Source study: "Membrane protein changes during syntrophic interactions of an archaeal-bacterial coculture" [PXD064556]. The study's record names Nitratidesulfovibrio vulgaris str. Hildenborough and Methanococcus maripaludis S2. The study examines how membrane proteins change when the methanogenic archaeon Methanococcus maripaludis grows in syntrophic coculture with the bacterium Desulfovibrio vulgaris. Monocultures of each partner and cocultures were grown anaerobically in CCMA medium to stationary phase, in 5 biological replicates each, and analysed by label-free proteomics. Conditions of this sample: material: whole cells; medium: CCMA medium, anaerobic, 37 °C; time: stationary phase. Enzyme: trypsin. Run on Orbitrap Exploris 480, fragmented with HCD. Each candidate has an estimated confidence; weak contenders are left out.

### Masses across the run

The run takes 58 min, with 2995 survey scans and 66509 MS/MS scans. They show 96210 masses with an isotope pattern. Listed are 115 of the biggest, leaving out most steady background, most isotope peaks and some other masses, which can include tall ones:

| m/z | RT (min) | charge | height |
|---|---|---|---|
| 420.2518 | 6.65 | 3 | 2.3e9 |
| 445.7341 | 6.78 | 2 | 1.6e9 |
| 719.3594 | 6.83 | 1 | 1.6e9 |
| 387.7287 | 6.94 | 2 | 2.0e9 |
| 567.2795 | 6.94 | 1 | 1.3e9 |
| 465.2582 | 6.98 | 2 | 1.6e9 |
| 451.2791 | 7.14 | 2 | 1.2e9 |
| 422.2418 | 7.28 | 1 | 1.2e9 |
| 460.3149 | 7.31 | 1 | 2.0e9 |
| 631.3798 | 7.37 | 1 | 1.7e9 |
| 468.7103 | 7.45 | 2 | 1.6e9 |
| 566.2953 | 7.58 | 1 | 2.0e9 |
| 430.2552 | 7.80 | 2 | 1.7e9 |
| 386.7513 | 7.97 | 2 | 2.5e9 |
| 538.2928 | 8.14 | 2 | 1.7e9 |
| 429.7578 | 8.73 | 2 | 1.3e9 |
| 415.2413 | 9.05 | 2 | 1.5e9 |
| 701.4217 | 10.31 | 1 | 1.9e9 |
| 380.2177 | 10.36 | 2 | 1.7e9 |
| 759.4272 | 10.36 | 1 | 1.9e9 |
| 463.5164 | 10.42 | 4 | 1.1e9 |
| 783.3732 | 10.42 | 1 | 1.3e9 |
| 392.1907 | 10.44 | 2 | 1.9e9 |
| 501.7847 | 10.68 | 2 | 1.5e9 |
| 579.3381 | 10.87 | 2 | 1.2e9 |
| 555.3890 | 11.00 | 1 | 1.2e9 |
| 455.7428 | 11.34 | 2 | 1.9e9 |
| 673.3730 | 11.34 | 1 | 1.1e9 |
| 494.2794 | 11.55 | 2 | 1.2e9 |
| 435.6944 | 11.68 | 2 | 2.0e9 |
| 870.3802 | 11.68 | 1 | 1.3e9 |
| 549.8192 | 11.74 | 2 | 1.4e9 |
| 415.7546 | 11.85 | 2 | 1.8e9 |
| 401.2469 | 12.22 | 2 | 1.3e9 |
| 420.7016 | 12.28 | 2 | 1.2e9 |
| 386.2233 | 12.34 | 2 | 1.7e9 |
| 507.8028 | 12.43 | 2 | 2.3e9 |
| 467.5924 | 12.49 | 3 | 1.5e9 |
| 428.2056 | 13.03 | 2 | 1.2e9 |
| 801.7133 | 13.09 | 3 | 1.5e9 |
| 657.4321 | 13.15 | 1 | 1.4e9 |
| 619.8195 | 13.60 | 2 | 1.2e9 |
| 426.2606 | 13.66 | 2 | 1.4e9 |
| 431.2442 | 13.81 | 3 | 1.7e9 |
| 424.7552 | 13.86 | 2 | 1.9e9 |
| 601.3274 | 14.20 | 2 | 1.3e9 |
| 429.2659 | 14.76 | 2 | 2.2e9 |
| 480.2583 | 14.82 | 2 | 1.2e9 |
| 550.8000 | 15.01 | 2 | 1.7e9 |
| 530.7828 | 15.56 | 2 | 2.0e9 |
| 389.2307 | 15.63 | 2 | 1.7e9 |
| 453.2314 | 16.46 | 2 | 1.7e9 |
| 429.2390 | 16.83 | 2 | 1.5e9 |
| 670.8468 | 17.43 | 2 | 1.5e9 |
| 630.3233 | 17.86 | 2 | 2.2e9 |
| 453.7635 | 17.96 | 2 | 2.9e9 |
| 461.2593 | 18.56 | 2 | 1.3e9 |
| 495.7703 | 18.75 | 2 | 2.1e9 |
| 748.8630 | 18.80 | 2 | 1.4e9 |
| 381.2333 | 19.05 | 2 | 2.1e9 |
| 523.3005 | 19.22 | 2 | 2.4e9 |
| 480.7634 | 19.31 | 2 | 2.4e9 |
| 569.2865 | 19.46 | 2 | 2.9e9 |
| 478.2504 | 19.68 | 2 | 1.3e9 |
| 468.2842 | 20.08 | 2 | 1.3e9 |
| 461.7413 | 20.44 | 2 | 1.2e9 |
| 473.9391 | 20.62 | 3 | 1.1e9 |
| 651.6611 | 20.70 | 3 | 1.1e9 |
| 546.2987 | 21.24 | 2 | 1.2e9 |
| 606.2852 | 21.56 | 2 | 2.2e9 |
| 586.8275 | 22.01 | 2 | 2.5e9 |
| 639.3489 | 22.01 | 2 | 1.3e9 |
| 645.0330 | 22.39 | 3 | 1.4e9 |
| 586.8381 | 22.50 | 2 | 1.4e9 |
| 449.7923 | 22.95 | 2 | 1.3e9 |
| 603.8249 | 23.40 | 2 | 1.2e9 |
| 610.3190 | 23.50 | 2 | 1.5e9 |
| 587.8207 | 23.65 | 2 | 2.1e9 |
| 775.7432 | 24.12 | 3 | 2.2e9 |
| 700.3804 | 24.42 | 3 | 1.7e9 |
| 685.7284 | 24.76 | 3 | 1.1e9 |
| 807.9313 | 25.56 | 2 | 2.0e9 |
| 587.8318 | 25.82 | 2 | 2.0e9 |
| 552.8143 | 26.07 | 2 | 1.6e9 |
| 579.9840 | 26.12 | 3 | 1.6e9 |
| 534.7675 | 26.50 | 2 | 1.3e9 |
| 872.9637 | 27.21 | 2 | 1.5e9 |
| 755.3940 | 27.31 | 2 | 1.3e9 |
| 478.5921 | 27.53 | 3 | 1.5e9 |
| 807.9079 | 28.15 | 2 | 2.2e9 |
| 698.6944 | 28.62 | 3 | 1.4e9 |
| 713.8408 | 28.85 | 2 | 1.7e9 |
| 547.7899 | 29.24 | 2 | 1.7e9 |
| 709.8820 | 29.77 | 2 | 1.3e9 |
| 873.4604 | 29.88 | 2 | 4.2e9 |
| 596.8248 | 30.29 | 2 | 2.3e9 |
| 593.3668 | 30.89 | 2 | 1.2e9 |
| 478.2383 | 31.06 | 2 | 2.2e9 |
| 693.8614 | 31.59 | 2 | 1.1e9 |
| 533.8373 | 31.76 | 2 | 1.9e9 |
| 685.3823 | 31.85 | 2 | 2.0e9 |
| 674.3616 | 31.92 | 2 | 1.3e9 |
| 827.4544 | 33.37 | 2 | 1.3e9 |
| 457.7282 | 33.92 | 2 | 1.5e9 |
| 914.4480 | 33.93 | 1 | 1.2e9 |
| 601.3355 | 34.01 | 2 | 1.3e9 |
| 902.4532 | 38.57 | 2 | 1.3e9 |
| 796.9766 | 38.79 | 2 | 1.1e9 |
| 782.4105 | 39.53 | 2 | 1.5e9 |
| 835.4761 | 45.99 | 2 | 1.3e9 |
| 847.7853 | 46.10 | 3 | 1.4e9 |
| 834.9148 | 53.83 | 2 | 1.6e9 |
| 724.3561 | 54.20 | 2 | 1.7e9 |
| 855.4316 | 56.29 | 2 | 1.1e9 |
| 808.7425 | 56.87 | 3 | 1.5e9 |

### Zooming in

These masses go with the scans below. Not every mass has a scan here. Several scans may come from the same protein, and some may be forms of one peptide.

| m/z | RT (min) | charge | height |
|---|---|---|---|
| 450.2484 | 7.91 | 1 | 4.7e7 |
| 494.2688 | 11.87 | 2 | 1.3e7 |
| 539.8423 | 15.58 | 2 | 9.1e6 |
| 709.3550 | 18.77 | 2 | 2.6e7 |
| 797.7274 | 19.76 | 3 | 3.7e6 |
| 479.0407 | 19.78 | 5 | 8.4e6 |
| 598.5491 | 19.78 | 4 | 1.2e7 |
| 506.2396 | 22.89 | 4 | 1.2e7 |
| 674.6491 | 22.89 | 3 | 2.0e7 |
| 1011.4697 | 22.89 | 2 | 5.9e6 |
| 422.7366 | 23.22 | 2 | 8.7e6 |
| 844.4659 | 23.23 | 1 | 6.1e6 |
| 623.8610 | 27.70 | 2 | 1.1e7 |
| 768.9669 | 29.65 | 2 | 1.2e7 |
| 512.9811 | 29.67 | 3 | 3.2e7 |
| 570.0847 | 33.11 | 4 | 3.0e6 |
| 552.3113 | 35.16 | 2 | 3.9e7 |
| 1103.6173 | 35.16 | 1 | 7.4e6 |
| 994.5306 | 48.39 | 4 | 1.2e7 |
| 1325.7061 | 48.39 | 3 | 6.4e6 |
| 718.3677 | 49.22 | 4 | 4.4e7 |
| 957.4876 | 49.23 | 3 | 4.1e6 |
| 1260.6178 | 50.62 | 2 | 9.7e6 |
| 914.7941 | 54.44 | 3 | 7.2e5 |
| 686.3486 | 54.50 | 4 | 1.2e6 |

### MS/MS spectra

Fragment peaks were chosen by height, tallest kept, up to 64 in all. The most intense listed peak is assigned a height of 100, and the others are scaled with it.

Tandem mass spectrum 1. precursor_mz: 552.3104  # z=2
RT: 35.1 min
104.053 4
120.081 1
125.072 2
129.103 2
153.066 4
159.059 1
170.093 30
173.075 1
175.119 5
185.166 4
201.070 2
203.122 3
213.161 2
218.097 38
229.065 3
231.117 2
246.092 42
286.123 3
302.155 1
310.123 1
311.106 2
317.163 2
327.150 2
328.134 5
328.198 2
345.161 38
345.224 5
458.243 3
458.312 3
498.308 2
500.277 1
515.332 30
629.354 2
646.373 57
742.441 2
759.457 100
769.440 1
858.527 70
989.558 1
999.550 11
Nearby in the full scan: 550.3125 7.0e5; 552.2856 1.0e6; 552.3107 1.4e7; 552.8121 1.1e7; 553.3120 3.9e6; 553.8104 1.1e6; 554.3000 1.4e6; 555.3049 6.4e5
Call: NMVIMGLGLR [99%]
Assigned peaks:
104.053,immonium M
175.119,y1
185.166,int. VI-CO
203.122,int. MV-CO
213.161,int. VI
218.097,a2
229.065,b2-NH3
231.117,int. MV
246.092,b2
302.155,int. IMG
317.163,a3
327.150,b3-H2O
328.134,b3-NH3
328.198,y3-NH3
345.161,b3
345.224,y3
458.243,b4
458.312,y4
498.308,y5-NH3
515.332,y5
646.373,y6
759.457,y7
858.527,y8

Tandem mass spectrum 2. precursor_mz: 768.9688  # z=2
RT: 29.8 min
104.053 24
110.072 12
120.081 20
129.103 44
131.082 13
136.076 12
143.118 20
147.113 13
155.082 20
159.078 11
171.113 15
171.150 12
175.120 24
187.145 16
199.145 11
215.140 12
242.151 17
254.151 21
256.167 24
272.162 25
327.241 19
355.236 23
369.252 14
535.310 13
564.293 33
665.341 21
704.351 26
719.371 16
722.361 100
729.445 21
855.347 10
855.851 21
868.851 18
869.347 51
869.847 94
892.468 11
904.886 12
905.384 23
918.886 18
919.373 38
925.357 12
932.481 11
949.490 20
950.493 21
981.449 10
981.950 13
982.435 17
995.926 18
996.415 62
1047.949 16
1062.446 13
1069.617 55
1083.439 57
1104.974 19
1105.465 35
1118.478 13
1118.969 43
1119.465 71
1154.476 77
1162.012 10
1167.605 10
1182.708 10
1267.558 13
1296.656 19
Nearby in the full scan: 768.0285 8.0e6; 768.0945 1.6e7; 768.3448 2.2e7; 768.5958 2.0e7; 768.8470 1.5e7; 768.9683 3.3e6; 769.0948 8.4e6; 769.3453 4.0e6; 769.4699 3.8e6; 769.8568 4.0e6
Call: VVGVIPKDPLMGAIK [90%]
Assigned peaks:
104.053,immonium M
129.103,y1-H2O
147.113,y1
171.150,a2
199.145,b2
256.167,b3
327.241,a4
355.236,b4
535.310,y10++
729.445,y7
1069.617,y10
1182.708,y11

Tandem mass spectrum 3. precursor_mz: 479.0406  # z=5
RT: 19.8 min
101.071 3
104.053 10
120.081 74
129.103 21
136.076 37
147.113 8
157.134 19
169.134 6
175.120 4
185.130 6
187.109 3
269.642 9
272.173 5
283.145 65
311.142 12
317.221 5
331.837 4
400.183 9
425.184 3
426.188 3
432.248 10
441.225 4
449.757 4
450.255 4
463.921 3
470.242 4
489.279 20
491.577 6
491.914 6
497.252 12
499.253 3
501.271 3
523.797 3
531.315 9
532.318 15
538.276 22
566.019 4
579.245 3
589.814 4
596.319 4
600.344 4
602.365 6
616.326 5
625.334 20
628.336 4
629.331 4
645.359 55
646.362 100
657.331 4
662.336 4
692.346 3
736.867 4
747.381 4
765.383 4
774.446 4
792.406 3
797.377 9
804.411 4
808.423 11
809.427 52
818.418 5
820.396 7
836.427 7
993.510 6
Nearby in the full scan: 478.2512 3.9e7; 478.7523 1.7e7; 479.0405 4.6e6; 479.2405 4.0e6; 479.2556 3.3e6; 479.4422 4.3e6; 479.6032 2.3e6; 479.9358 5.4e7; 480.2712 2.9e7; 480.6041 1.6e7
Call: LQKDGYDVGYMKPVGAMPHER [90%]
Assigned peaks:
101.071,immonium Q
104.053,immonium M
136.076,immonium Y
175.120,y1
269.642,y4++
331.837,y9+++
441.225,y3
491.577,y13+++
491.914,y13+++ isotope
497.252,y9++
499.253,b13+++
538.276,y4
736.867,y13++
797.377,y7
820.396,b7
993.510,y9
Likely interfering peptide: FYNVDAVK (2+, m/z 478.25): y1 147.113, b2 311.142, y3 317.221, b3 425.184, y4 432.248, y5 531.315, y6 645.359, y7 808.423

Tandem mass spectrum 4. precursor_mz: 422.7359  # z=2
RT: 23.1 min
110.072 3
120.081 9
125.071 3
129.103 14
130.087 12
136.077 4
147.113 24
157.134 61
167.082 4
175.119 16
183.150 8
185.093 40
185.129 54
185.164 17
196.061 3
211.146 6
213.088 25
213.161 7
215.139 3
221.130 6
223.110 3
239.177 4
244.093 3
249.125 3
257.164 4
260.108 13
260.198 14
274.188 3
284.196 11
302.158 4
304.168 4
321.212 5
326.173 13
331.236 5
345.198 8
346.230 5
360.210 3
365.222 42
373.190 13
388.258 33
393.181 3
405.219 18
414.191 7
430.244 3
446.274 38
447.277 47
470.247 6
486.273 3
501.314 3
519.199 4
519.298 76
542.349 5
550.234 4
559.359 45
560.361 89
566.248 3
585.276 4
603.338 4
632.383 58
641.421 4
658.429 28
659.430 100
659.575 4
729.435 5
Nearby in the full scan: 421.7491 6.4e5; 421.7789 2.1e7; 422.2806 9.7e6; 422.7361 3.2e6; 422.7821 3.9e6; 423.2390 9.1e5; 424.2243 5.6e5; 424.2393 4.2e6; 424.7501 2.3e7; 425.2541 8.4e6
Call: DPLMGAIK [99%]
Assigned peaks:
129.103,y1-H2O
130.087,y1-NH3
147.113,y1
185.093,a2
213.088,b2
260.108,int. MGA
260.198,y2
326.173,b3
331.236,y3
365.222,y7++
373.190,int. LMGA
388.258,y4
470.247,int. PLMGA
519.298,y5
585.276,b6
632.383,y6
729.435,y7
Likely interfering peptide: ALVLTAVR (2+, m/z 421.78): y1 175.119, b2 185.129, y2 274.188, b3 284.196, y4 446.274, y5 559.359, y6 658.429

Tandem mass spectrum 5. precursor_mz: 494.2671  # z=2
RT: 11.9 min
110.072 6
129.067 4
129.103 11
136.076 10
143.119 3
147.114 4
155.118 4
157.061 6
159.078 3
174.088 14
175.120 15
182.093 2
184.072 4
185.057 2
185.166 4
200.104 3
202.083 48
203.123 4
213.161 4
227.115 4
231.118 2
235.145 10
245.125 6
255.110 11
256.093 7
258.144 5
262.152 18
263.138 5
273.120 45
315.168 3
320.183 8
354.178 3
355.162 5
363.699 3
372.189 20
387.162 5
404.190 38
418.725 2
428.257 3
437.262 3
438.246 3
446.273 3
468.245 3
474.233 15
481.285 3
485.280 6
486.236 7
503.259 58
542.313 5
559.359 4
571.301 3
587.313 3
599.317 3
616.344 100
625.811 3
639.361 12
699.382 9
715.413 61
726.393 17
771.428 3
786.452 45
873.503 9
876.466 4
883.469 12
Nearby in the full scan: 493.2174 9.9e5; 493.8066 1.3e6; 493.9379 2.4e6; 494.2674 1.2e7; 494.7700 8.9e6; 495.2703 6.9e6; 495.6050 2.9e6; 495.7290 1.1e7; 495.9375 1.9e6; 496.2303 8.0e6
Call: NSAVIVGGDR [99%]
Assigned peaks:
159.078,int. SA
174.088,a2
175.120,y1
184.072,b2-H2O
185.057,b2-NH3
185.166,int. VI-CO
202.083,b2
213.161,int. VI
245.125,a3
255.110,b3-H2O
256.093,b3-NH3
258.144,int. SAV
273.120,b3
354.178,b4-H2O
355.162,b4-NH3
372.189,b4
387.162,y4-NH3
404.190,y4
468.245,b5-NH3
486.236,y5-NH3
503.259,y5
599.317,y6-NH3
616.344,y6
715.413,y7
786.452,y8

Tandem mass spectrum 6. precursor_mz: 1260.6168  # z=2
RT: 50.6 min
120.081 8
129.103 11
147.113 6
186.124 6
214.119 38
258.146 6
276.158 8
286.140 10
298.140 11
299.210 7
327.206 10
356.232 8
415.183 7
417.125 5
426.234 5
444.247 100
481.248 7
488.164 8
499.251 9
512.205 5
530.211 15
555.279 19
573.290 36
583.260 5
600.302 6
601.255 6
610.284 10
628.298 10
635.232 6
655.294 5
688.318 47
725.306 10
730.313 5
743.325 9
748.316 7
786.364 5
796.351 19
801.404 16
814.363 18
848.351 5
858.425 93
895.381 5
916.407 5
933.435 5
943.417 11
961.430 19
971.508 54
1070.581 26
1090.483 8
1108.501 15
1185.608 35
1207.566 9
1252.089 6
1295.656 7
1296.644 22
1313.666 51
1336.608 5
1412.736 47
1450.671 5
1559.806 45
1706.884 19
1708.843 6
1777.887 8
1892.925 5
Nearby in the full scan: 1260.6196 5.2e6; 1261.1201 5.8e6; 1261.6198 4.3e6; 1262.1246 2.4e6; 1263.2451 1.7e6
Call: GGVLGDEDAFFVQDVLGLDEPAEK [99%]
Assigned peaks:
120.081,immonium F
129.103,y1-H2O
147.113,y1
186.124,a3
214.119,b3
258.146,y2-H2O
276.158,y2
286.140,int. LGD
298.140,int. EPA
299.210,a4
327.206,b4
415.183,int. LGDE
417.125,int. GDED
426.234,y4-H2O
444.247,y4
481.248,b6-H2O
499.251,b6
555.279,y5-H2O
573.290,y5
600.302,a7
610.284,b7-H2O
628.298,b7
688.318,y6
725.306,b8-H2O
743.325,b8
786.364,a9
796.351,b9-H2O
801.404,y7
814.363,b9
858.425,y8
933.435,a10
943.417,b10-H2O
961.430,b10
971.508,y9
1070.581,y10
1090.483,b11-H2O
1108.501,b11
1185.608,y11
1207.566,b12
1295.656,y12-H2O
1296.644,y12-NH3
1313.666,y12
1412.736,y13
1450.671,b14
1559.806,y14
1706.884,y15
1892.925,y17

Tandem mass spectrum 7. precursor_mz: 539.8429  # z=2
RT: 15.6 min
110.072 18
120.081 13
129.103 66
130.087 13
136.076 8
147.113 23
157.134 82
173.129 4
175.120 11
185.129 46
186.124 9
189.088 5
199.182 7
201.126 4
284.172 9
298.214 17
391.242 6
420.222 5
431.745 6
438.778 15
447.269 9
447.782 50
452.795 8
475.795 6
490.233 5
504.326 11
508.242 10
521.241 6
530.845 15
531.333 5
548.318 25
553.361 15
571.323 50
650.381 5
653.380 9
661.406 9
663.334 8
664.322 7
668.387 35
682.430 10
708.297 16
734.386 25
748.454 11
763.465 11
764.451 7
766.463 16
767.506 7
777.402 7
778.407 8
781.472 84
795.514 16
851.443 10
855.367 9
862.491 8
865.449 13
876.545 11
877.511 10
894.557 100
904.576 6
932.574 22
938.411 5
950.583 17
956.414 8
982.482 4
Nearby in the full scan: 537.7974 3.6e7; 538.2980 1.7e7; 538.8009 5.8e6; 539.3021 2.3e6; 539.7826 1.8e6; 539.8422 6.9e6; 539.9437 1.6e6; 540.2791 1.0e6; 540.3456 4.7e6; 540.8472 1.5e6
Call: AIIIDRLHK [99%]
Assigned peaks:
110.072,immonium H
129.103,y1-H2O
130.087,y1-NH3
147.113,y1
157.134,a2
185.129,b2
284.172,y2
298.214,b3
391.242,y6++
438.778,y7-H2O++
447.782,y7++
504.326,y8++
531.333,precursor-NH3++
553.361,y4
650.381,y5-H2O
668.387,y5
682.430,b6
763.465,y6-H2O
764.451,y6-NH3
781.472,y6
795.514,b7
876.545,y7-H2O
894.557,y7
904.576,a8
932.574,b8

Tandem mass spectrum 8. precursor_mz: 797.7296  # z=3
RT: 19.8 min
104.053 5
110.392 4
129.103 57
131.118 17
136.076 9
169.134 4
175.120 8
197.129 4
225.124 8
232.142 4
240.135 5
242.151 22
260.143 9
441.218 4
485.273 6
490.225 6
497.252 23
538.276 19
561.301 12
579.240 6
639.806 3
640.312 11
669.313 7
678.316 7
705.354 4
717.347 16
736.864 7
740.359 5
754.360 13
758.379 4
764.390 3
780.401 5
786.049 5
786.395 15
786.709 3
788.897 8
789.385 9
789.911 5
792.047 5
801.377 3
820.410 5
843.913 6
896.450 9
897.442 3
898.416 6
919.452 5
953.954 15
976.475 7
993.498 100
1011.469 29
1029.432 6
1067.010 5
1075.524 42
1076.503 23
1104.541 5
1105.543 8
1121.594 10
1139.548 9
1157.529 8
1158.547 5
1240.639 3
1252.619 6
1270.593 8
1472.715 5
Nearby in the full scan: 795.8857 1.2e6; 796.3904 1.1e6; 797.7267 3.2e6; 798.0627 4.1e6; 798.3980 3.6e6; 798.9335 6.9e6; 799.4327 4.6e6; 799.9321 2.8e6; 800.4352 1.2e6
The same neutral mass as scan 3, in a different charge state and at about the same time. Shared peaks include scan 3's y1, y3, y4, y9, y9++ and y13++.
Call: LQKDGYDVGYMKPVGAMPHER [99%]
Assigned peaks:
104.053,immonium M
136.076,immonium Y
169.134,int. PV-CO
175.120,y1
197.129,int. PV
225.124,b2-NH3
242.151,b2
260.143,int. MK
441.218,y3
485.273,b4
497.252,y9++
538.276,y4
561.301,y10++
669.313,y5
705.354,b6
717.347,y19+++
736.864,y13++
740.359,y6
786.395,y14++
788.897,b14-H2O++
789.385,b14-NH3++
792.047,precursor-NH3+++
843.913,y15++
896.450,y8
919.452,b8
953.954,y17++
976.475,b9
993.498,y9
1011.469,y18++
1067.010,y19-NH3++
1075.524,y19++
1121.594,y10
1139.548,b10
1252.619,y11
1270.593,b11
1472.715,y13

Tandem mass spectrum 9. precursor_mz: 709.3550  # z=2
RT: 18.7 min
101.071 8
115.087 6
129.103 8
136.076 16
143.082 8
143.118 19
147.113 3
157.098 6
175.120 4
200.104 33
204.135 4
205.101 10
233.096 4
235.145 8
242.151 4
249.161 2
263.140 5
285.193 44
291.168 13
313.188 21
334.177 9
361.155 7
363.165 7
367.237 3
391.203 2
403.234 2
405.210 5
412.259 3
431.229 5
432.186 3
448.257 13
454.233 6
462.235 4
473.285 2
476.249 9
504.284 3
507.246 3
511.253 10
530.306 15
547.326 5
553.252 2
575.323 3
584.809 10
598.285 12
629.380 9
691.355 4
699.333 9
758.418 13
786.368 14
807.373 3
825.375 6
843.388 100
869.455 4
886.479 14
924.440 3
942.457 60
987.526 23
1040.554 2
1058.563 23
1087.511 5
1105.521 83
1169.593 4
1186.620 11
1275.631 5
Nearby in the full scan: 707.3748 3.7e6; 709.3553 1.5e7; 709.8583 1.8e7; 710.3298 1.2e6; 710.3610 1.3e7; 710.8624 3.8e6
Call: AAGIYVGSTSGYSGK [99%]
Assigned peaks:
115.087,a2
129.103,y1-H2O
136.076,immonium Y
143.082,b2
147.113,y1
157.098,int. VG
200.104,b3
204.135,y2
235.145,int. YV-CO
242.151,int. AGI
263.140,int. YV
285.193,a4
291.168,y3
313.188,b4
334.177,int. GIY
448.257,a5
454.233,y4
476.249,b5
511.253,y5
547.326,a6
575.323,b6
598.285,y6
699.333,y7
786.368,y8
825.375,y9-H2O
843.388,y9
924.440,y10-H2O
942.457,y10
1087.511,y11-H2O
1105.521,y11
1275.631,y13

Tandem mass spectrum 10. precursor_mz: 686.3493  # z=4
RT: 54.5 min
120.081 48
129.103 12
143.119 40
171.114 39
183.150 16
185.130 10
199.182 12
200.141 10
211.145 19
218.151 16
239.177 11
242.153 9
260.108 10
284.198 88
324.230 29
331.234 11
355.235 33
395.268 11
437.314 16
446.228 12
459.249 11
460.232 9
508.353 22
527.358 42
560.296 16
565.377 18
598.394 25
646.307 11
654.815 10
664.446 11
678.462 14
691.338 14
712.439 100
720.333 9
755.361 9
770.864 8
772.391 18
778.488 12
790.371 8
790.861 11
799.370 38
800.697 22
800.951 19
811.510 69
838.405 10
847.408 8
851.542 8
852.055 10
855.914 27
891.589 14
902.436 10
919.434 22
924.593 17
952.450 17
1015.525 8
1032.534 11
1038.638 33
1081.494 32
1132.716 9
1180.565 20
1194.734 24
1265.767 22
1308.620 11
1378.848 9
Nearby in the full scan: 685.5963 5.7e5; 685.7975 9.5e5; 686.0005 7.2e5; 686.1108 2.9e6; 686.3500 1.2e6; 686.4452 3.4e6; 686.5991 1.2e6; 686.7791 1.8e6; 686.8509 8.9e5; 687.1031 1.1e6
Call: SDKVVENFLIGTMQVENFMTHFR [90%]
Assigned peaks:
120.081,immonium F
459.249,y3
460.232,b8++
560.296,y4
646.307,y10-NH3++
654.815,y10++
691.338,y5
720.333,y11++
755.361,b7-NH3
770.864,y12++
772.391,b7
790.371,y13-H2O++
790.861,y13-NH3++
799.370,y13++
838.405,y6
847.408,y14-NH3++
855.914,y14++
902.436,b8-NH3
952.450,y7
1015.525,b9-NH3
1032.534,b9
1081.494,y8
1180.565,y9
1308.620,y10
Likely interfering peptide: GILAPILLAGVNLVNAPVIAK (3+, m/z 686.11): b2 171.114, y2 218.151, b3 284.198, y3 331.234, b4 355.235, y5 527.358, b6 565.377, y6 598.394, b7 678.462, y7 712.439, y8 811.510, y9 924.593, y10 1038.638, b12 1132.716, y12 1194.734, y13 1265.767, y14 1378.848

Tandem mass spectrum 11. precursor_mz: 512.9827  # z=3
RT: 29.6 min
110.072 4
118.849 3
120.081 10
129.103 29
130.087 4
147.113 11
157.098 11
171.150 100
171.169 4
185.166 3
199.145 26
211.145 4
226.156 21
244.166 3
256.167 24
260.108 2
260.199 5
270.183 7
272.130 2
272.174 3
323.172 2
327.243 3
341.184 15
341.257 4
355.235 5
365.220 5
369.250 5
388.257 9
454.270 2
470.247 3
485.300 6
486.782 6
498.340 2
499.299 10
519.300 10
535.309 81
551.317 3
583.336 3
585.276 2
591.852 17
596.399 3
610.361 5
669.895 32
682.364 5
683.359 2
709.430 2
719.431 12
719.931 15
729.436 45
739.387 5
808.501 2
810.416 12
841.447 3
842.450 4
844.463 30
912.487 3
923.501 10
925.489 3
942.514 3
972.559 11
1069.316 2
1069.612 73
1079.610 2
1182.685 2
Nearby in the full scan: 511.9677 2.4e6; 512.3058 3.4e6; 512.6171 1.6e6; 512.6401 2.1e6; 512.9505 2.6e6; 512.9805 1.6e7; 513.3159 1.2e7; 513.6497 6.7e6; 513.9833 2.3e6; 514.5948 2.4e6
The same neutral mass as scan 2, in a different charge state and at about the same time. Recurring here: scan 2's b2, b3, b4, y1, y7, y10, y10++ and y11.
Call: VVGVIPKDPLMGAIK [99%]
Assigned peaks:
129.103,y1-H2O
130.087,y1-NH3
147.113,y1
157.098,int. VG
171.150,a2
199.145,b2
211.145,int. IP
226.156,int. PK
256.167,b3
260.108,int. MGA
260.199,y2
270.183,int. GVI
327.243,a4
341.184,int. PKD
355.235,b4
365.220,y7++
369.250,int. VGVI
388.257,y4
454.270,int. IPKD
470.247,int. PLMGA
486.782,y9++
519.300,y5
535.309,y10++
551.317,int. PKDPL
583.336,y11-NH3++
591.852,y11++
669.895,y13++
682.364,int. PKDPLM
719.431,y14++
719.931,y14++ isotope
729.436,y7
808.501,b8
844.463,y8
972.559,y9
1069.612,y10
1182.685,y11

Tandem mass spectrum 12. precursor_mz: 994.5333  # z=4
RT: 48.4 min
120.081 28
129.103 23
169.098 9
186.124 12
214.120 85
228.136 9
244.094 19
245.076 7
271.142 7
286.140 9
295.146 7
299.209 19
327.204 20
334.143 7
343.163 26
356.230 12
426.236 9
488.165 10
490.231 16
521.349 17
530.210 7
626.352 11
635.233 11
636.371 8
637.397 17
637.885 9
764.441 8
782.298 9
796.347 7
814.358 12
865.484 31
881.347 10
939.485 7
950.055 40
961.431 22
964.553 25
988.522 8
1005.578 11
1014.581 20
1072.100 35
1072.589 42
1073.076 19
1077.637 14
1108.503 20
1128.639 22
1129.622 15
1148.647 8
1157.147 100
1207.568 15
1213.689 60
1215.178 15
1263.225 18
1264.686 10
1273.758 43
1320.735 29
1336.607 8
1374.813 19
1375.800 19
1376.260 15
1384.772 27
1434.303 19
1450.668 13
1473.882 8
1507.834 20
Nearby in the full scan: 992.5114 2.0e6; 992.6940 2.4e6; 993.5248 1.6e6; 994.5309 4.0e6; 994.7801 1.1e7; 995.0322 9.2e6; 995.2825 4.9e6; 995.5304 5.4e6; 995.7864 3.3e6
Against scan 6, the neutral mass is about 1454.89 Da heavier. The peaks in common include that scan's b3, b4, b9, b10, b11, b12 and b14.
Call: GGVLGDEDAFFVQDVLGLDEPAEKVTPVLVTQDFKVK [99%]
Assigned peaks:
120.081,immonium F
129.103,y1-H2O
169.098,int. PA
186.124,a3
214.120,b3
228.136,int. VQ
244.094,int. QD
286.140,int. LGD
295.146,int. FF
299.209,a4
327.204,b4
334.143,int. DAF
343.163,int. VQD
426.236,int. PAEK
490.231,int. FVQD
521.349,y4
626.352,int. PAEKVT
636.371,y5
764.441,y6
796.347,b9-H2O
814.358,b9
865.484,y7
950.055,y17++
961.431,b10
964.553,y8
1005.578,y18-H2O++
1014.581,y18++
1072.100,y19++
1077.637,y9
1108.503,b11
1128.639,y20++
1148.647,y21-NH3++
1157.147,y21++
1207.568,b12
1213.689,y22++
1263.225,y23++
1273.758,y11
1320.735,y24++
1374.813,y12
1376.260,y25-NH3++
1384.772,y25++
1434.303,y26++
1450.668,b14
1473.882,y13
1507.834,y27++

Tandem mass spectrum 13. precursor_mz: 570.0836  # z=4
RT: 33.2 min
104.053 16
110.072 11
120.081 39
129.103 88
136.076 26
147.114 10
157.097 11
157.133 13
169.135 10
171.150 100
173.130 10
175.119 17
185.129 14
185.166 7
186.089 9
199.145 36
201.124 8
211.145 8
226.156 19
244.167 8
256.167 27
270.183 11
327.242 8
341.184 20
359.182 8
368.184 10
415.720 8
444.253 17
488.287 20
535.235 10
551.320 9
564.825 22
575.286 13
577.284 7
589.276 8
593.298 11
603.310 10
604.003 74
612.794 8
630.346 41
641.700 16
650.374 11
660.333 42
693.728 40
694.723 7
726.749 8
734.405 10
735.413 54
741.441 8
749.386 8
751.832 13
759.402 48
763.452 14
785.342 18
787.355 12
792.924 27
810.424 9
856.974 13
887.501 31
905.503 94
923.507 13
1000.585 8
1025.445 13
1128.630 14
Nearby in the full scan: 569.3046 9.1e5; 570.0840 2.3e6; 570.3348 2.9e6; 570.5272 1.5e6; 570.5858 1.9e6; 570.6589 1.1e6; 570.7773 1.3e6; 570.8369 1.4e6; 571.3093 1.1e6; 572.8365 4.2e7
Relative to scan 11, this peptide measures about 740.38 Da heavier. The peaks in common include that scan's b2 and b3. Shifted by that mass, divided by the ion's charge: that scan's y1 to 887.501 (y8 here), y2 to 1000.585 (y9 here), y4 to 1128.630 (y11 here), y7++ to 735.413 (y14++ here), y9++ to 856.974 (y16++ here).
Call: VVGVIPKDPLMGAIKVGDLAER [99%]
Assigned peaks:
104.053,immonium M
129.103,int. VG-CO
157.097,int. VG
157.133,int. AI-CO
171.150,a2
175.119,y1
185.129,int. AI
199.145,b2
211.145,int. IP
226.156,int. PK
256.167,b3
270.183,int. GVI
341.184,int. PKD
444.253,y8++
488.287,y4
551.320,int. PKDPL
564.825,y11++
603.310,y5
604.003,y17+++
630.346,y12++
641.700,y18+++
660.333,y6
693.728,y20+++
726.749,y21+++
735.413,y14++
759.402,y7
792.924,y15++
856.974,y16++
887.501,y8
905.503,y17++
1000.585,y9
1128.630,y11

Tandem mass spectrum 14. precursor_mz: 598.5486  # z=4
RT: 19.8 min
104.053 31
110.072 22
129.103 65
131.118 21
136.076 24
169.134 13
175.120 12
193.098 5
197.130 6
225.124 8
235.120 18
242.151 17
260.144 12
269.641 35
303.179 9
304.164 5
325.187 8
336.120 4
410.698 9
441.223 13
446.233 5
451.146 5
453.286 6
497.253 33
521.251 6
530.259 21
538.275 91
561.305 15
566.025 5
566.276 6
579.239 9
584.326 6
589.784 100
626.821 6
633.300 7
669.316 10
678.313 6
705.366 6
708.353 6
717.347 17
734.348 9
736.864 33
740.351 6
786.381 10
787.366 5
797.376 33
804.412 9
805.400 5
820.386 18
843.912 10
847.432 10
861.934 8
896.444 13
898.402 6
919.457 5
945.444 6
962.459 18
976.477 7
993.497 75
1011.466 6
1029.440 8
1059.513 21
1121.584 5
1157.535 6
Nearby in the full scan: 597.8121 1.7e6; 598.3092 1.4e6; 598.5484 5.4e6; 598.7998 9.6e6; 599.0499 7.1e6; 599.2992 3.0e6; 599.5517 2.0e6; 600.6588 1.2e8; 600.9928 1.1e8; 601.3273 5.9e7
Same neutral mass as scan 3, in a different charge state and at about the same time. The peaks in common include that scan's y1, y3, y4, y4++, y7, y9, y9++ and y13++.
Call: LQKDGYDVGYMKPVGAMPHER [99%]
Assigned peaks:
104.053,immonium M
110.072,immonium H
136.076,immonium Y
169.134,int. PV-CO
175.120,y1
197.130,int. PV
225.124,b2-NH3
235.120,int. PH
242.151,b2
260.144,int. MK
269.641,y4++
304.164,y2
325.187,int. PVGA
336.120,int. DGY
410.698,b7++
441.223,y3
451.146,int. DGYD
497.253,y9++
521.251,y4-NH3
538.275,y4
561.305,y10++
626.821,y11++
669.316,y5
705.366,b6
708.353,y12++
717.347,y19+++
736.864,y13++
740.351,y6
797.376,y7
820.386,b7
843.912,y15++
861.934,b16++
896.444,y8
919.457,b8
945.444,y17-NH3++
976.477,b9
993.497,y9
1011.466,y18++
1121.584,y10

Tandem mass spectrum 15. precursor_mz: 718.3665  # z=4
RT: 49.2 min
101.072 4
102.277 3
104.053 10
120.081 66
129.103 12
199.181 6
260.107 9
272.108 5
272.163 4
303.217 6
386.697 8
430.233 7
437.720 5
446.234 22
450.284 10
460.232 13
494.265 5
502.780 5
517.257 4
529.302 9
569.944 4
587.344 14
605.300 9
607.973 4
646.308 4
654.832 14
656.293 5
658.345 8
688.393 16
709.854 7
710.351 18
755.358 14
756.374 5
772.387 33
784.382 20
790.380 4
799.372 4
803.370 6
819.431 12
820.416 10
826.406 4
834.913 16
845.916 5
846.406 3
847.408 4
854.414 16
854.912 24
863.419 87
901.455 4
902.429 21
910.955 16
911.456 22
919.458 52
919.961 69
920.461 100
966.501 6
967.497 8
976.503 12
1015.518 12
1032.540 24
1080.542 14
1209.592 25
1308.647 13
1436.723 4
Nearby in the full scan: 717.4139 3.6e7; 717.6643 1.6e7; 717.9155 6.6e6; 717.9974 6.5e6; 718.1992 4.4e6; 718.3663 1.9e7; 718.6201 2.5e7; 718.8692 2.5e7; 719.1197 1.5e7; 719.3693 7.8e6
Relative to scan 10, this peptide measures about 128.07 Da heavier. Shared peaks include that scan's b7, b8++ and b9. Shifted by that mass, divided by the ion's charge: scan 10's y7 to 1080.542 (y8 here), y9 to 1308.647 (y10 here), y11++ to 784.382 (y12++ here), y12++ to 834.913 (y13++ here), y13++ to 863.419 (y14++ here).
Call: SDKVVENFLIGTMQVENFMTHFRK [99%]
Assigned peaks:
101.072,immonium Q
104.053,immonium M
120.081,immonium F
129.103,y1-H2O
260.107,int. MQ
272.163,int. IGT
303.217,y2
386.697,b7++
430.233,b4
450.284,y3
460.232,b8++
529.302,b5
587.344,y4
605.300,y9++
654.832,y10++
658.345,b6
688.393,y5
709.854,y11-H2O++
710.351,y11-NH3++
755.358,b7-NH3
772.387,b7
784.382,y12++
819.431,y6
834.913,y13++
854.414,y14-H2O++
854.912,y14-NH3++
863.419,y14++
901.455,b8-H2O
902.429,b8-NH3
910.955,y15-H2O++
911.456,y15-NH3++
919.458,b8
919.961,y15++
920.461,y15++ isotope
966.501,y7
967.497,y16-H2O++
976.503,y16++
1015.518,b9-NH3
1032.540,b9
1080.542,y8
1209.592,y9
1308.647,y10
1436.723,y11

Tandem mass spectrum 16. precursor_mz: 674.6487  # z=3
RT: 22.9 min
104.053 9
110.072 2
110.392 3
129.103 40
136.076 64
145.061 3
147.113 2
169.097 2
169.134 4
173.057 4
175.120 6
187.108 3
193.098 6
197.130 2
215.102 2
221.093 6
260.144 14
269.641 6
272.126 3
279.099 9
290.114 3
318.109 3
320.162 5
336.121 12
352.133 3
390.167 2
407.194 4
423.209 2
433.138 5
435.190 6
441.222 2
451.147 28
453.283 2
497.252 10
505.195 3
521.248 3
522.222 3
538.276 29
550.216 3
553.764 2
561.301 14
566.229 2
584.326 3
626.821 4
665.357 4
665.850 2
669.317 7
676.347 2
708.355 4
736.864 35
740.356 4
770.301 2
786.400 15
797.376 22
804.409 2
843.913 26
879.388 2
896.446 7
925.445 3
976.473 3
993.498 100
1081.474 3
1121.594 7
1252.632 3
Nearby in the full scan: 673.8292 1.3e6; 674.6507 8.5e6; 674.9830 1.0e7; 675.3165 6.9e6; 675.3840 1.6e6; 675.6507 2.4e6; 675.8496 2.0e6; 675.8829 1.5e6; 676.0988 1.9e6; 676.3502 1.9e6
Against scan 14, the neutral mass is about 369.24 Da lighter. Recurring here: that scan's y9, y9++, y10, y10++, y11++, y12++, y13++ and y15++. Shifted by that mass: that scan's b6 to 336.121 (b3 here), b7 to 451.147 (b4 here), b8 to 550.216 (b5 here).
Call: DGYDVGYMKPVGAMPHER [99%]
Assigned peaks:
104.053,immonium M
110.072,immonium H
136.076,immonium Y
145.061,a2
169.134,int. PV-CO
173.057,b2
175.120,y1
187.108,int. DV-CO
193.098,int. GY-CO
197.130,int. PV
215.102,int. DV
221.093,int. GY
260.144,int. MK
269.641,y4++
272.126,int. DVG
279.099,int. YD
318.109,b3-H2O
320.162,int. VGY
336.121,b3
352.133,int. GYM
423.209,y3-H2O
433.138,b4-H2O
435.190,int. GYDV
441.222,y3
451.147,b4
497.252,y9++
521.248,y4-NH3
522.222,a5
538.276,y4
550.216,b5
561.301,y10++
626.821,y11++
669.317,y5
708.355,y12++
736.864,y13++
740.356,y6
770.301,b7
786.400,y14++
797.376,y7
843.913,y15++
896.446,y8
925.445,y16++
976.473,y9-NH3
993.498,y9
1121.594,y10
1252.632,y11

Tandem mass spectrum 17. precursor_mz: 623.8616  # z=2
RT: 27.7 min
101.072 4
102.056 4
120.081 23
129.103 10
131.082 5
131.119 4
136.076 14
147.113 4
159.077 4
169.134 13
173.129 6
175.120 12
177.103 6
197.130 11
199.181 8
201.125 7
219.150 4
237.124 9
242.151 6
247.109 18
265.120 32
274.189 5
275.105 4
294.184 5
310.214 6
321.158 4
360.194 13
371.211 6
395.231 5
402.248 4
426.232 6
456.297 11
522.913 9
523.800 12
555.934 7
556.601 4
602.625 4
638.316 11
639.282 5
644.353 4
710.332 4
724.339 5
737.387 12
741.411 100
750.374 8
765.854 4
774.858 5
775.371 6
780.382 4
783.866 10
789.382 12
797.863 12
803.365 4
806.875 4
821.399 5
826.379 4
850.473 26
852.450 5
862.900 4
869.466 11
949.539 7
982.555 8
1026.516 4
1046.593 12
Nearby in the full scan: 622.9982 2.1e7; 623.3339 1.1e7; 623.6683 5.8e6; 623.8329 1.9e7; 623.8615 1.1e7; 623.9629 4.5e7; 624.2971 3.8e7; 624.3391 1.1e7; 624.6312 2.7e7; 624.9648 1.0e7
Call: VTPVLVTQDFK [99%]
Assigned peaks:
101.072,immonium Q
120.081,immonium F
129.103,y1-H2O
147.113,y1
173.129,a2
201.125,b2
294.184,y2
310.214,int. PVL
360.194,y6-H2O++
523.800,y9++
638.316,y5
737.387,y6
850.473,y7
949.539,y8
1046.593,y9
Likely interfering peptide: YTLQPGMPALR (2+, m/z 623.83): y1 175.120, b2 265.120, y4 456.297, y7 741.411, y8 869.466, y9 982.555

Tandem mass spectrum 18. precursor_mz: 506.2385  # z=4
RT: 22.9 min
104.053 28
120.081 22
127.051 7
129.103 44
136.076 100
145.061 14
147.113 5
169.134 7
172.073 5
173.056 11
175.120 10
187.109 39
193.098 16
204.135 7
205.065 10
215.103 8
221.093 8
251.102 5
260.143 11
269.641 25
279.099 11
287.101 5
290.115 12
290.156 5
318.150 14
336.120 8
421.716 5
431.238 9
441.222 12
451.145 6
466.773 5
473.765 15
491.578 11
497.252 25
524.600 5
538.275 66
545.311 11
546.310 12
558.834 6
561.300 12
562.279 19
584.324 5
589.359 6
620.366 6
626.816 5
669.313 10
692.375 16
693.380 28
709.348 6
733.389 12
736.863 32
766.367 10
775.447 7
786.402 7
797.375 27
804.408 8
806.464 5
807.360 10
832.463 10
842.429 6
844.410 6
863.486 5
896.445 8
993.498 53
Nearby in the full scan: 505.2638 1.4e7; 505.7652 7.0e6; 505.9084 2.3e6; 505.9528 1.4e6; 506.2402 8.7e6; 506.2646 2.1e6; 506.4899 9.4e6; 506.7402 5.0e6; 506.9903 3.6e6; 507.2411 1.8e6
Same neutral mass as scan 16, at another charge and at about the same time. Recurring here: scan 16's y7, y8, y9, y9++, y10++, y11++, y13++ and y14++.
Call: DGYDVGYMKPVGAMPHER [99%]
Assigned peaks:
104.053,immonium M
136.076,immonium Y
145.061,a2
173.056,b2
175.120,y1
187.109,int. DV-CO
193.098,int. GY-CO
215.103,int. DV
221.093,int. GY
251.102,int. YD-CO
260.143,int. MK
269.641,y4++
279.099,int. YD
336.120,b3
441.222,y3
451.145,b4
491.578,y13+++
497.252,y9++
524.600,y14+++
538.275,y4
561.300,y10++
626.816,y11++
669.313,y5
736.863,y13++
786.402,y14++
797.375,y7
896.445,y8
993.498,y9

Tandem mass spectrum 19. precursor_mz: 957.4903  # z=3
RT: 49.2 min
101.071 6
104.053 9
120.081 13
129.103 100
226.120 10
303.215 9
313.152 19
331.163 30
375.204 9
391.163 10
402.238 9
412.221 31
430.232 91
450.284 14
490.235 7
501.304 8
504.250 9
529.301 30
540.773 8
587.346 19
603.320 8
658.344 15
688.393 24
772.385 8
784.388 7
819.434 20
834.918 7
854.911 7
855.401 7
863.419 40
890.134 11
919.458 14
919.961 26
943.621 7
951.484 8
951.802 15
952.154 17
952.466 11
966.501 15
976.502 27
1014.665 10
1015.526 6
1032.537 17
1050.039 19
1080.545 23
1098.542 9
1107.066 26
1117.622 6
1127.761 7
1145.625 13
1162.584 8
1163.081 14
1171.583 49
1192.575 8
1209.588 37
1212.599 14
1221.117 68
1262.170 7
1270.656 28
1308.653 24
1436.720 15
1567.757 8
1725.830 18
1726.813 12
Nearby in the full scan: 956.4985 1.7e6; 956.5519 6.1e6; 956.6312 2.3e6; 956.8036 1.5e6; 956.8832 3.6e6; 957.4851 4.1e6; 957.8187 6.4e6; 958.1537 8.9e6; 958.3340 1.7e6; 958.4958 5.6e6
The same neutral mass as scan 15, in a different charge state and at about the same time. Shared peaks include that scan's y8, y9, y10, y11, y12++, y14++, y15++ and y16++.
Call: SDKVVENFLIGTMQVENFMTHFRK [99%]
Assigned peaks:
101.071,immonium Q
104.053,immonium M
120.081,immonium F
129.103,y1-H2O
303.215,y2
313.152,b3-H2O
331.163,b3
375.204,int. NFL
391.163,int. ENF
402.238,a4
412.221,b4-H2O
430.232,b4
450.284,y3
490.235,int. VENF
501.304,a5
504.250,int. ENFL
529.301,b5
540.773,y8++
587.346,y4
658.344,b6
688.393,y5
772.385,b7
784.388,y12++
819.434,y6
854.911,y14-NH3++
863.419,y14++
890.134,y22+++
919.458,b8
919.961,y15++
951.484,precursor-H2O+++
966.501,y7
976.502,y16++
1032.537,b9
1050.039,y17++
1080.545,y8
1098.542,y18-NH3++
1107.066,y18++
1145.625,b10
1162.584,y19-H2O++
1163.081,y19-H2O++ isotope
1171.583,y19++
1209.588,y9
1212.599,y20-NH3++
1221.117,y20++
1270.656,y21++
1308.653,y10
1436.720,y11
1567.757,y12
1725.830,y14

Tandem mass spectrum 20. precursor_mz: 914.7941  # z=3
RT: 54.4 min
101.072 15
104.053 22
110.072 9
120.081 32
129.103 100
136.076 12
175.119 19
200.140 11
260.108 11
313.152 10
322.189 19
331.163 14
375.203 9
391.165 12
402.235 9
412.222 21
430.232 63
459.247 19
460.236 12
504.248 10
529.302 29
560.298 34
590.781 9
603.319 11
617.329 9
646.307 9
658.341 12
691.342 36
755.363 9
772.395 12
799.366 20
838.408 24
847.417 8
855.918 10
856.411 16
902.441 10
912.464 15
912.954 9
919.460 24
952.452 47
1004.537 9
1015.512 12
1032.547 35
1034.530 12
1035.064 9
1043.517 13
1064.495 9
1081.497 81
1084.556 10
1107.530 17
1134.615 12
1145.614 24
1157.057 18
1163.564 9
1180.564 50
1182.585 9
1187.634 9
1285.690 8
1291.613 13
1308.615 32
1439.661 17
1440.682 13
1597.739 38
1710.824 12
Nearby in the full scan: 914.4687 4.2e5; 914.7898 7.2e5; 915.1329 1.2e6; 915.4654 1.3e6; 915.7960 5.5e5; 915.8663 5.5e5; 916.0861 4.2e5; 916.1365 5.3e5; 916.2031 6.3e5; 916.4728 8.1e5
The same neutral mass as scan 10, at another charge and at about the same time. Shared peaks include scan 10's y5, y6, y7, y8, y9, y10, y13++ and y14++.
Call: SDKVVENFLIGTMQVENFMTHFR [99%]
Assigned peaks:
101.072,immonium Q
104.053,immonium M
110.072,immonium H
120.081,immonium F
175.119,y1
260.108,int. MQ
313.152,b3-H2O
322.189,y2
331.163,b3
375.203,int. NFL
391.165,int. ENF
402.235,a4
412.222,b4-H2O
430.232,b4
459.247,y3
460.236,b8++
504.248,int. ENFL
529.302,b5
560.298,y4
590.781,y9++
646.307,y10-NH3++
658.341,b6
691.342,y5
755.363,b7-NH3
772.395,b7
799.366,y13++
838.408,y6
855.918,y14++
902.441,b8-NH3
912.464,y15++
919.460,b8
952.452,y7
1015.512,b9-NH3
1032.547,b9
1081.497,y8
1107.530,y18++
1145.614,b10
1157.057,y19++
1180.564,y9
1285.690,b12-H2O
1291.613,y10-NH3
1308.615,y10
1439.661,y11
1597.739,y13
1710.824,y14

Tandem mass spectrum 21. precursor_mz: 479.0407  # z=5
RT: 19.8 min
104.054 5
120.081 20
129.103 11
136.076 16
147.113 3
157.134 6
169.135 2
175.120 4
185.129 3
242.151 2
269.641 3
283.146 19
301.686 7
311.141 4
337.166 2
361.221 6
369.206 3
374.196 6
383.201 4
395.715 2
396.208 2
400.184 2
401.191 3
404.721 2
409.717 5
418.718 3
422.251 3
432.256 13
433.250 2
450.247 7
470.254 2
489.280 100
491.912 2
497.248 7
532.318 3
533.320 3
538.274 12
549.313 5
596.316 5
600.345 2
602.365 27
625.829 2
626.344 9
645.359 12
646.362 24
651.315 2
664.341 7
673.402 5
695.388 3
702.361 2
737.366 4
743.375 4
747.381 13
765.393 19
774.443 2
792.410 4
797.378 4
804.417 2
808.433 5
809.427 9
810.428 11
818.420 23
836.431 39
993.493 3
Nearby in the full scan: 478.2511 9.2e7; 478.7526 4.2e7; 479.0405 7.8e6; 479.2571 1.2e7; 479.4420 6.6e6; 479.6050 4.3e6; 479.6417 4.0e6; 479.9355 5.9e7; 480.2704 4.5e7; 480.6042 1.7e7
Same neutral mass as scan 8, at another charge and at about the same time. Shared peaks include scan 8's b2, y1, y4, y9 and y9++.
Call: LQKDGYDVGYMKPVGAMPHER [90%]
Assigned peaks:
104.054,immonium M
136.076,immonium Y
175.120,y1
242.151,b2
269.641,y4++
497.248,y9++
538.274,y4
651.315,y5-H2O
797.378,y7
993.493,y9

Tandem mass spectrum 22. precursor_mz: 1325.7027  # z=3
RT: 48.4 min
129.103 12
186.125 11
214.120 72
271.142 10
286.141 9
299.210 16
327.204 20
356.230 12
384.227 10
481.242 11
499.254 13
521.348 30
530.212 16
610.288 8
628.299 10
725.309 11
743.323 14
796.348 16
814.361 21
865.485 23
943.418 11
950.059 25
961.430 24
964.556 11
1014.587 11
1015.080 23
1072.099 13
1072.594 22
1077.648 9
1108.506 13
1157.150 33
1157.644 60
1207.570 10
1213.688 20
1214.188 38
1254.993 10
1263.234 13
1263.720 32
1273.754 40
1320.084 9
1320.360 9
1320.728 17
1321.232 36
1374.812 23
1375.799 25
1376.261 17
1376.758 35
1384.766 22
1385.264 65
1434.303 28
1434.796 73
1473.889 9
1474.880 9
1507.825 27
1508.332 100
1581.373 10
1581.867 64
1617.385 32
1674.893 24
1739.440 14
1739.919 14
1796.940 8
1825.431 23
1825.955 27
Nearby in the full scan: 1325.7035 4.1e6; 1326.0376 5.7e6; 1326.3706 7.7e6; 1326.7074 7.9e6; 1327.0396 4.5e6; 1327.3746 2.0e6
Same neutral mass as scan 12, in a different charge state and at about the same time. The peaks in common include scan 12's y19++, y21++, y22++, y23++, y24++, y25++, y26++ and y27++.
Call: GGVLGDEDAFFVQDVLGLDEPAEKVTPVLVTQDFKVK [99%]
Assigned peaks:
129.103,y1-H2O
186.125,a3
214.120,b3
286.141,int. LGD
299.210,a4
327.204,b4
356.230,a5
384.227,b5
481.242,b6-H2O
499.254,b6
521.348,y4
610.288,b7-H2O
628.299,b7
725.309,b8-H2O
743.323,b8
796.348,b9-H2O
814.361,b9
865.485,y7
943.418,b10-H2O
950.059,y17++
961.430,b10
964.556,y8
1014.587,y18++
1015.080,y18++ isotope
1072.099,y19++
1072.594,y19++ isotope
1077.648,y9
1108.506,b11
1157.150,y21++
1157.644,y21++ isotope
1207.570,b12
1213.688,y22++
1214.188,y22++ isotope
1263.234,y23++
1273.754,y11
1320.728,y24++
1321.232,y24++ isotope
1374.812,y12
1376.261,y25-NH3++
1376.758,y25-NH3++ isotope
1384.766,y25++
1385.264,y25++ isotope
1434.303,y26++
1434.796,y26++ isotope
1473.889,y13
1474.880,y13 isotope
1507.825,y27++
1581.373,y28++

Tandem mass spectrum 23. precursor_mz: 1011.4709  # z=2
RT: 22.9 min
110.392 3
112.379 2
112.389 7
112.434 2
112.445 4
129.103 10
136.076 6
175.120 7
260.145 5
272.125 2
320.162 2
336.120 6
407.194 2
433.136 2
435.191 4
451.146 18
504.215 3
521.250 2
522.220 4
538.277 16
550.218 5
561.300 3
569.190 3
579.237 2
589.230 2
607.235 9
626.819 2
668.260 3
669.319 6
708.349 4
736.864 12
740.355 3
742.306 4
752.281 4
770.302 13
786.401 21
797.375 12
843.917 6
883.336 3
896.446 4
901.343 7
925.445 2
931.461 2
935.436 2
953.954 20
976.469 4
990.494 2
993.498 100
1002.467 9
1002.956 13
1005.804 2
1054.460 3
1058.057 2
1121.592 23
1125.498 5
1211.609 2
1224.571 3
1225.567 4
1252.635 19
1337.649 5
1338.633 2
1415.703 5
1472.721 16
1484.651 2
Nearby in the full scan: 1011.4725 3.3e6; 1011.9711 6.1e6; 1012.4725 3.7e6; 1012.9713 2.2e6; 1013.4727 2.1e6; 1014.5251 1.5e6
The same neutral mass as scan 18, in a different charge state and at about the same time. Shared peaks include that scan's y5, y7, y8, y9, y10++, y11++, y13++ and y14++.
Call: DGYDVGYMKPVGAMPHER [99%]
Assigned peaks:
136.076,immonium Y
175.120,y1
260.145,int. MK
272.125,int. DVG
320.162,int. VGY
336.120,b3
433.136,b4-H2O
435.191,int. GYDV
451.146,b4
521.250,y4-NH3
522.220,a5
538.277,y4
550.218,b5
561.300,y10++
589.230,b6-H2O
607.235,b6
626.819,y11++
669.319,y5
708.349,y12++
736.864,y13++
740.355,y6
742.306,a7
770.302,b7
786.401,y14++
797.375,y7
843.917,y15++
883.336,b8-H2O
896.446,y8
901.343,b8
925.445,y16++
953.954,y17++
976.469,y9-NH3
993.498,y9
1002.467,precursor-H2O++
1002.956,precursor-NH3++
1121.592,y10
1225.567,b11
1252.635,y11
1415.703,y12
1472.721,y13
1484.651,b14

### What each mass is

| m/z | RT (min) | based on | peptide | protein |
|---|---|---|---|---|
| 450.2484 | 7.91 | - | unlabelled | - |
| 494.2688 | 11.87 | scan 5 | NSAVIVGGDR | Cobyrinic acid a,c-diamide synthase family protein (Q72C46) |
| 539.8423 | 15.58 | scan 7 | AIIIDRLHK | Cobyrinic acid a,c-diamide synthase family protein (Q72C46) |
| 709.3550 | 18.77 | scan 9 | AAGIYVGSTSGYSGK | Cobyrinic acid a,c-diamide synthase family protein (Q72C46) |
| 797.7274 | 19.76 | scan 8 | LQKDGYDVGYMKPVGAMPHER | Cobyrinic acid a,c-diamide synthase family protein (Q72C46) |
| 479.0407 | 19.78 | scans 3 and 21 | LQKDGYDVGYMKPVGAMPHER | Cobyrinic acid a,c-diamide synthase family protein (Q72C46) |
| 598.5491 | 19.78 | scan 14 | LQKDGYDVGYMKPVGAMPHER | Cobyrinic acid a,c-diamide synthase family protein (Q72C46) |
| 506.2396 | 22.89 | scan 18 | DGYDVGYMKPVGAMPHER | Cobyrinic acid a,c-diamide synthase family protein (Q72C46) |
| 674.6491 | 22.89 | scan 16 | DGYDVGYMKPVGAMPHER | Cobyrinic acid a,c-diamide synthase family protein (Q72C46) |
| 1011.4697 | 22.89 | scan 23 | DGYDVGYMKPVGAMPHER | Cobyrinic acid a,c-diamide synthase family protein (Q72C46) |
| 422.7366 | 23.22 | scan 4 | DPLMGAIK | Cobyrinic acid a,c-diamide synthase family protein (Q72C46) |
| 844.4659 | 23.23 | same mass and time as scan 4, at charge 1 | DPLMGAIK | Cobyrinic acid a,c-diamide synthase family protein (Q72C46) |
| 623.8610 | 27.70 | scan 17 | VTPVLVTQDFK | Cobyrinic acid a,c-diamide synthase family protein (Q72C46) |
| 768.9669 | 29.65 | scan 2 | VVGVIPKDPLMGAIK | Cobyrinic acid a,c-diamide synthase family protein (Q72C46) |
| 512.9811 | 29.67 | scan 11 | VVGVIPKDPLMGAIK | Cobyrinic acid a,c-diamide synthase family protein (Q72C46) |
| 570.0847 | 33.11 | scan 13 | VVGVIPKDPLMGAIKVGDLAER | Cobyrinic acid a,c-diamide synthase family protein (Q72C46) |
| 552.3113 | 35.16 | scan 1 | NMVIMGLGLR | Cobyrinic acid a,c-diamide synthase family protein (Q72C46) |
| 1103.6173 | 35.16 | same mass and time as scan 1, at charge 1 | NMVIMGLGLR | Cobyrinic acid a,c-diamide synthase family protein (Q72C46) |
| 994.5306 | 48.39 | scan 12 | GGVLGDEDAFFVQDVLGLDEPAEKVTPVLVTQDFKVK | Cobyrinic acid a,c-diamide synthase family protein (Q72C46) |
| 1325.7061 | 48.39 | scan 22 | GGVLGDEDAFFVQDVLGLDEPAEKVTPVLVTQDFKVK | Cobyrinic acid a,c-diamide synthase family protein (Q72C46) |
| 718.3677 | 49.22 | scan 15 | SDKVVENFLIGTMQVENFMTHFRK | Cobyrinic acid a,c-diamide synthase family protein (Q72C46) |
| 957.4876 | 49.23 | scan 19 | SDKVVENFLIGTMQVENFMTHFRK | Cobyrinic acid a,c-diamide synthase family protein (Q72C46) |
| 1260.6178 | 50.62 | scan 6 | GGVLGDEDAFFVQDVLGLDEPAEK | Cobyrinic acid a,c-diamide synthase family protein (Q72C46) |
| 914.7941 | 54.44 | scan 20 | SDKVVENFLIGTMQVENFMTHFR | Cobyrinic acid a,c-diamide synthase family protein (Q72C46) |
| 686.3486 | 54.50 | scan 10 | SDKVVENFLIGTMQVENFMTHFR | Cobyrinic acid a,c-diamide synthase family protein (Q72C46) |

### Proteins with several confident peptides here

- Scans 1, 2, 3, 4, 5, 6, 7, 8, 9, 10, 11, 12, 13, 14, 15, 16, 17, 18, 19, 20, 21, 22 and 23: 14 peptides of Cobyrinic acid a,c-diamide synthase family protein (DVU_1438, Q72C46, Nitratidesulfovibrio vulgaris). These scans cover residues 2-84, 140-148, 197-218, 230-253 and 256-265 of its 354 residues.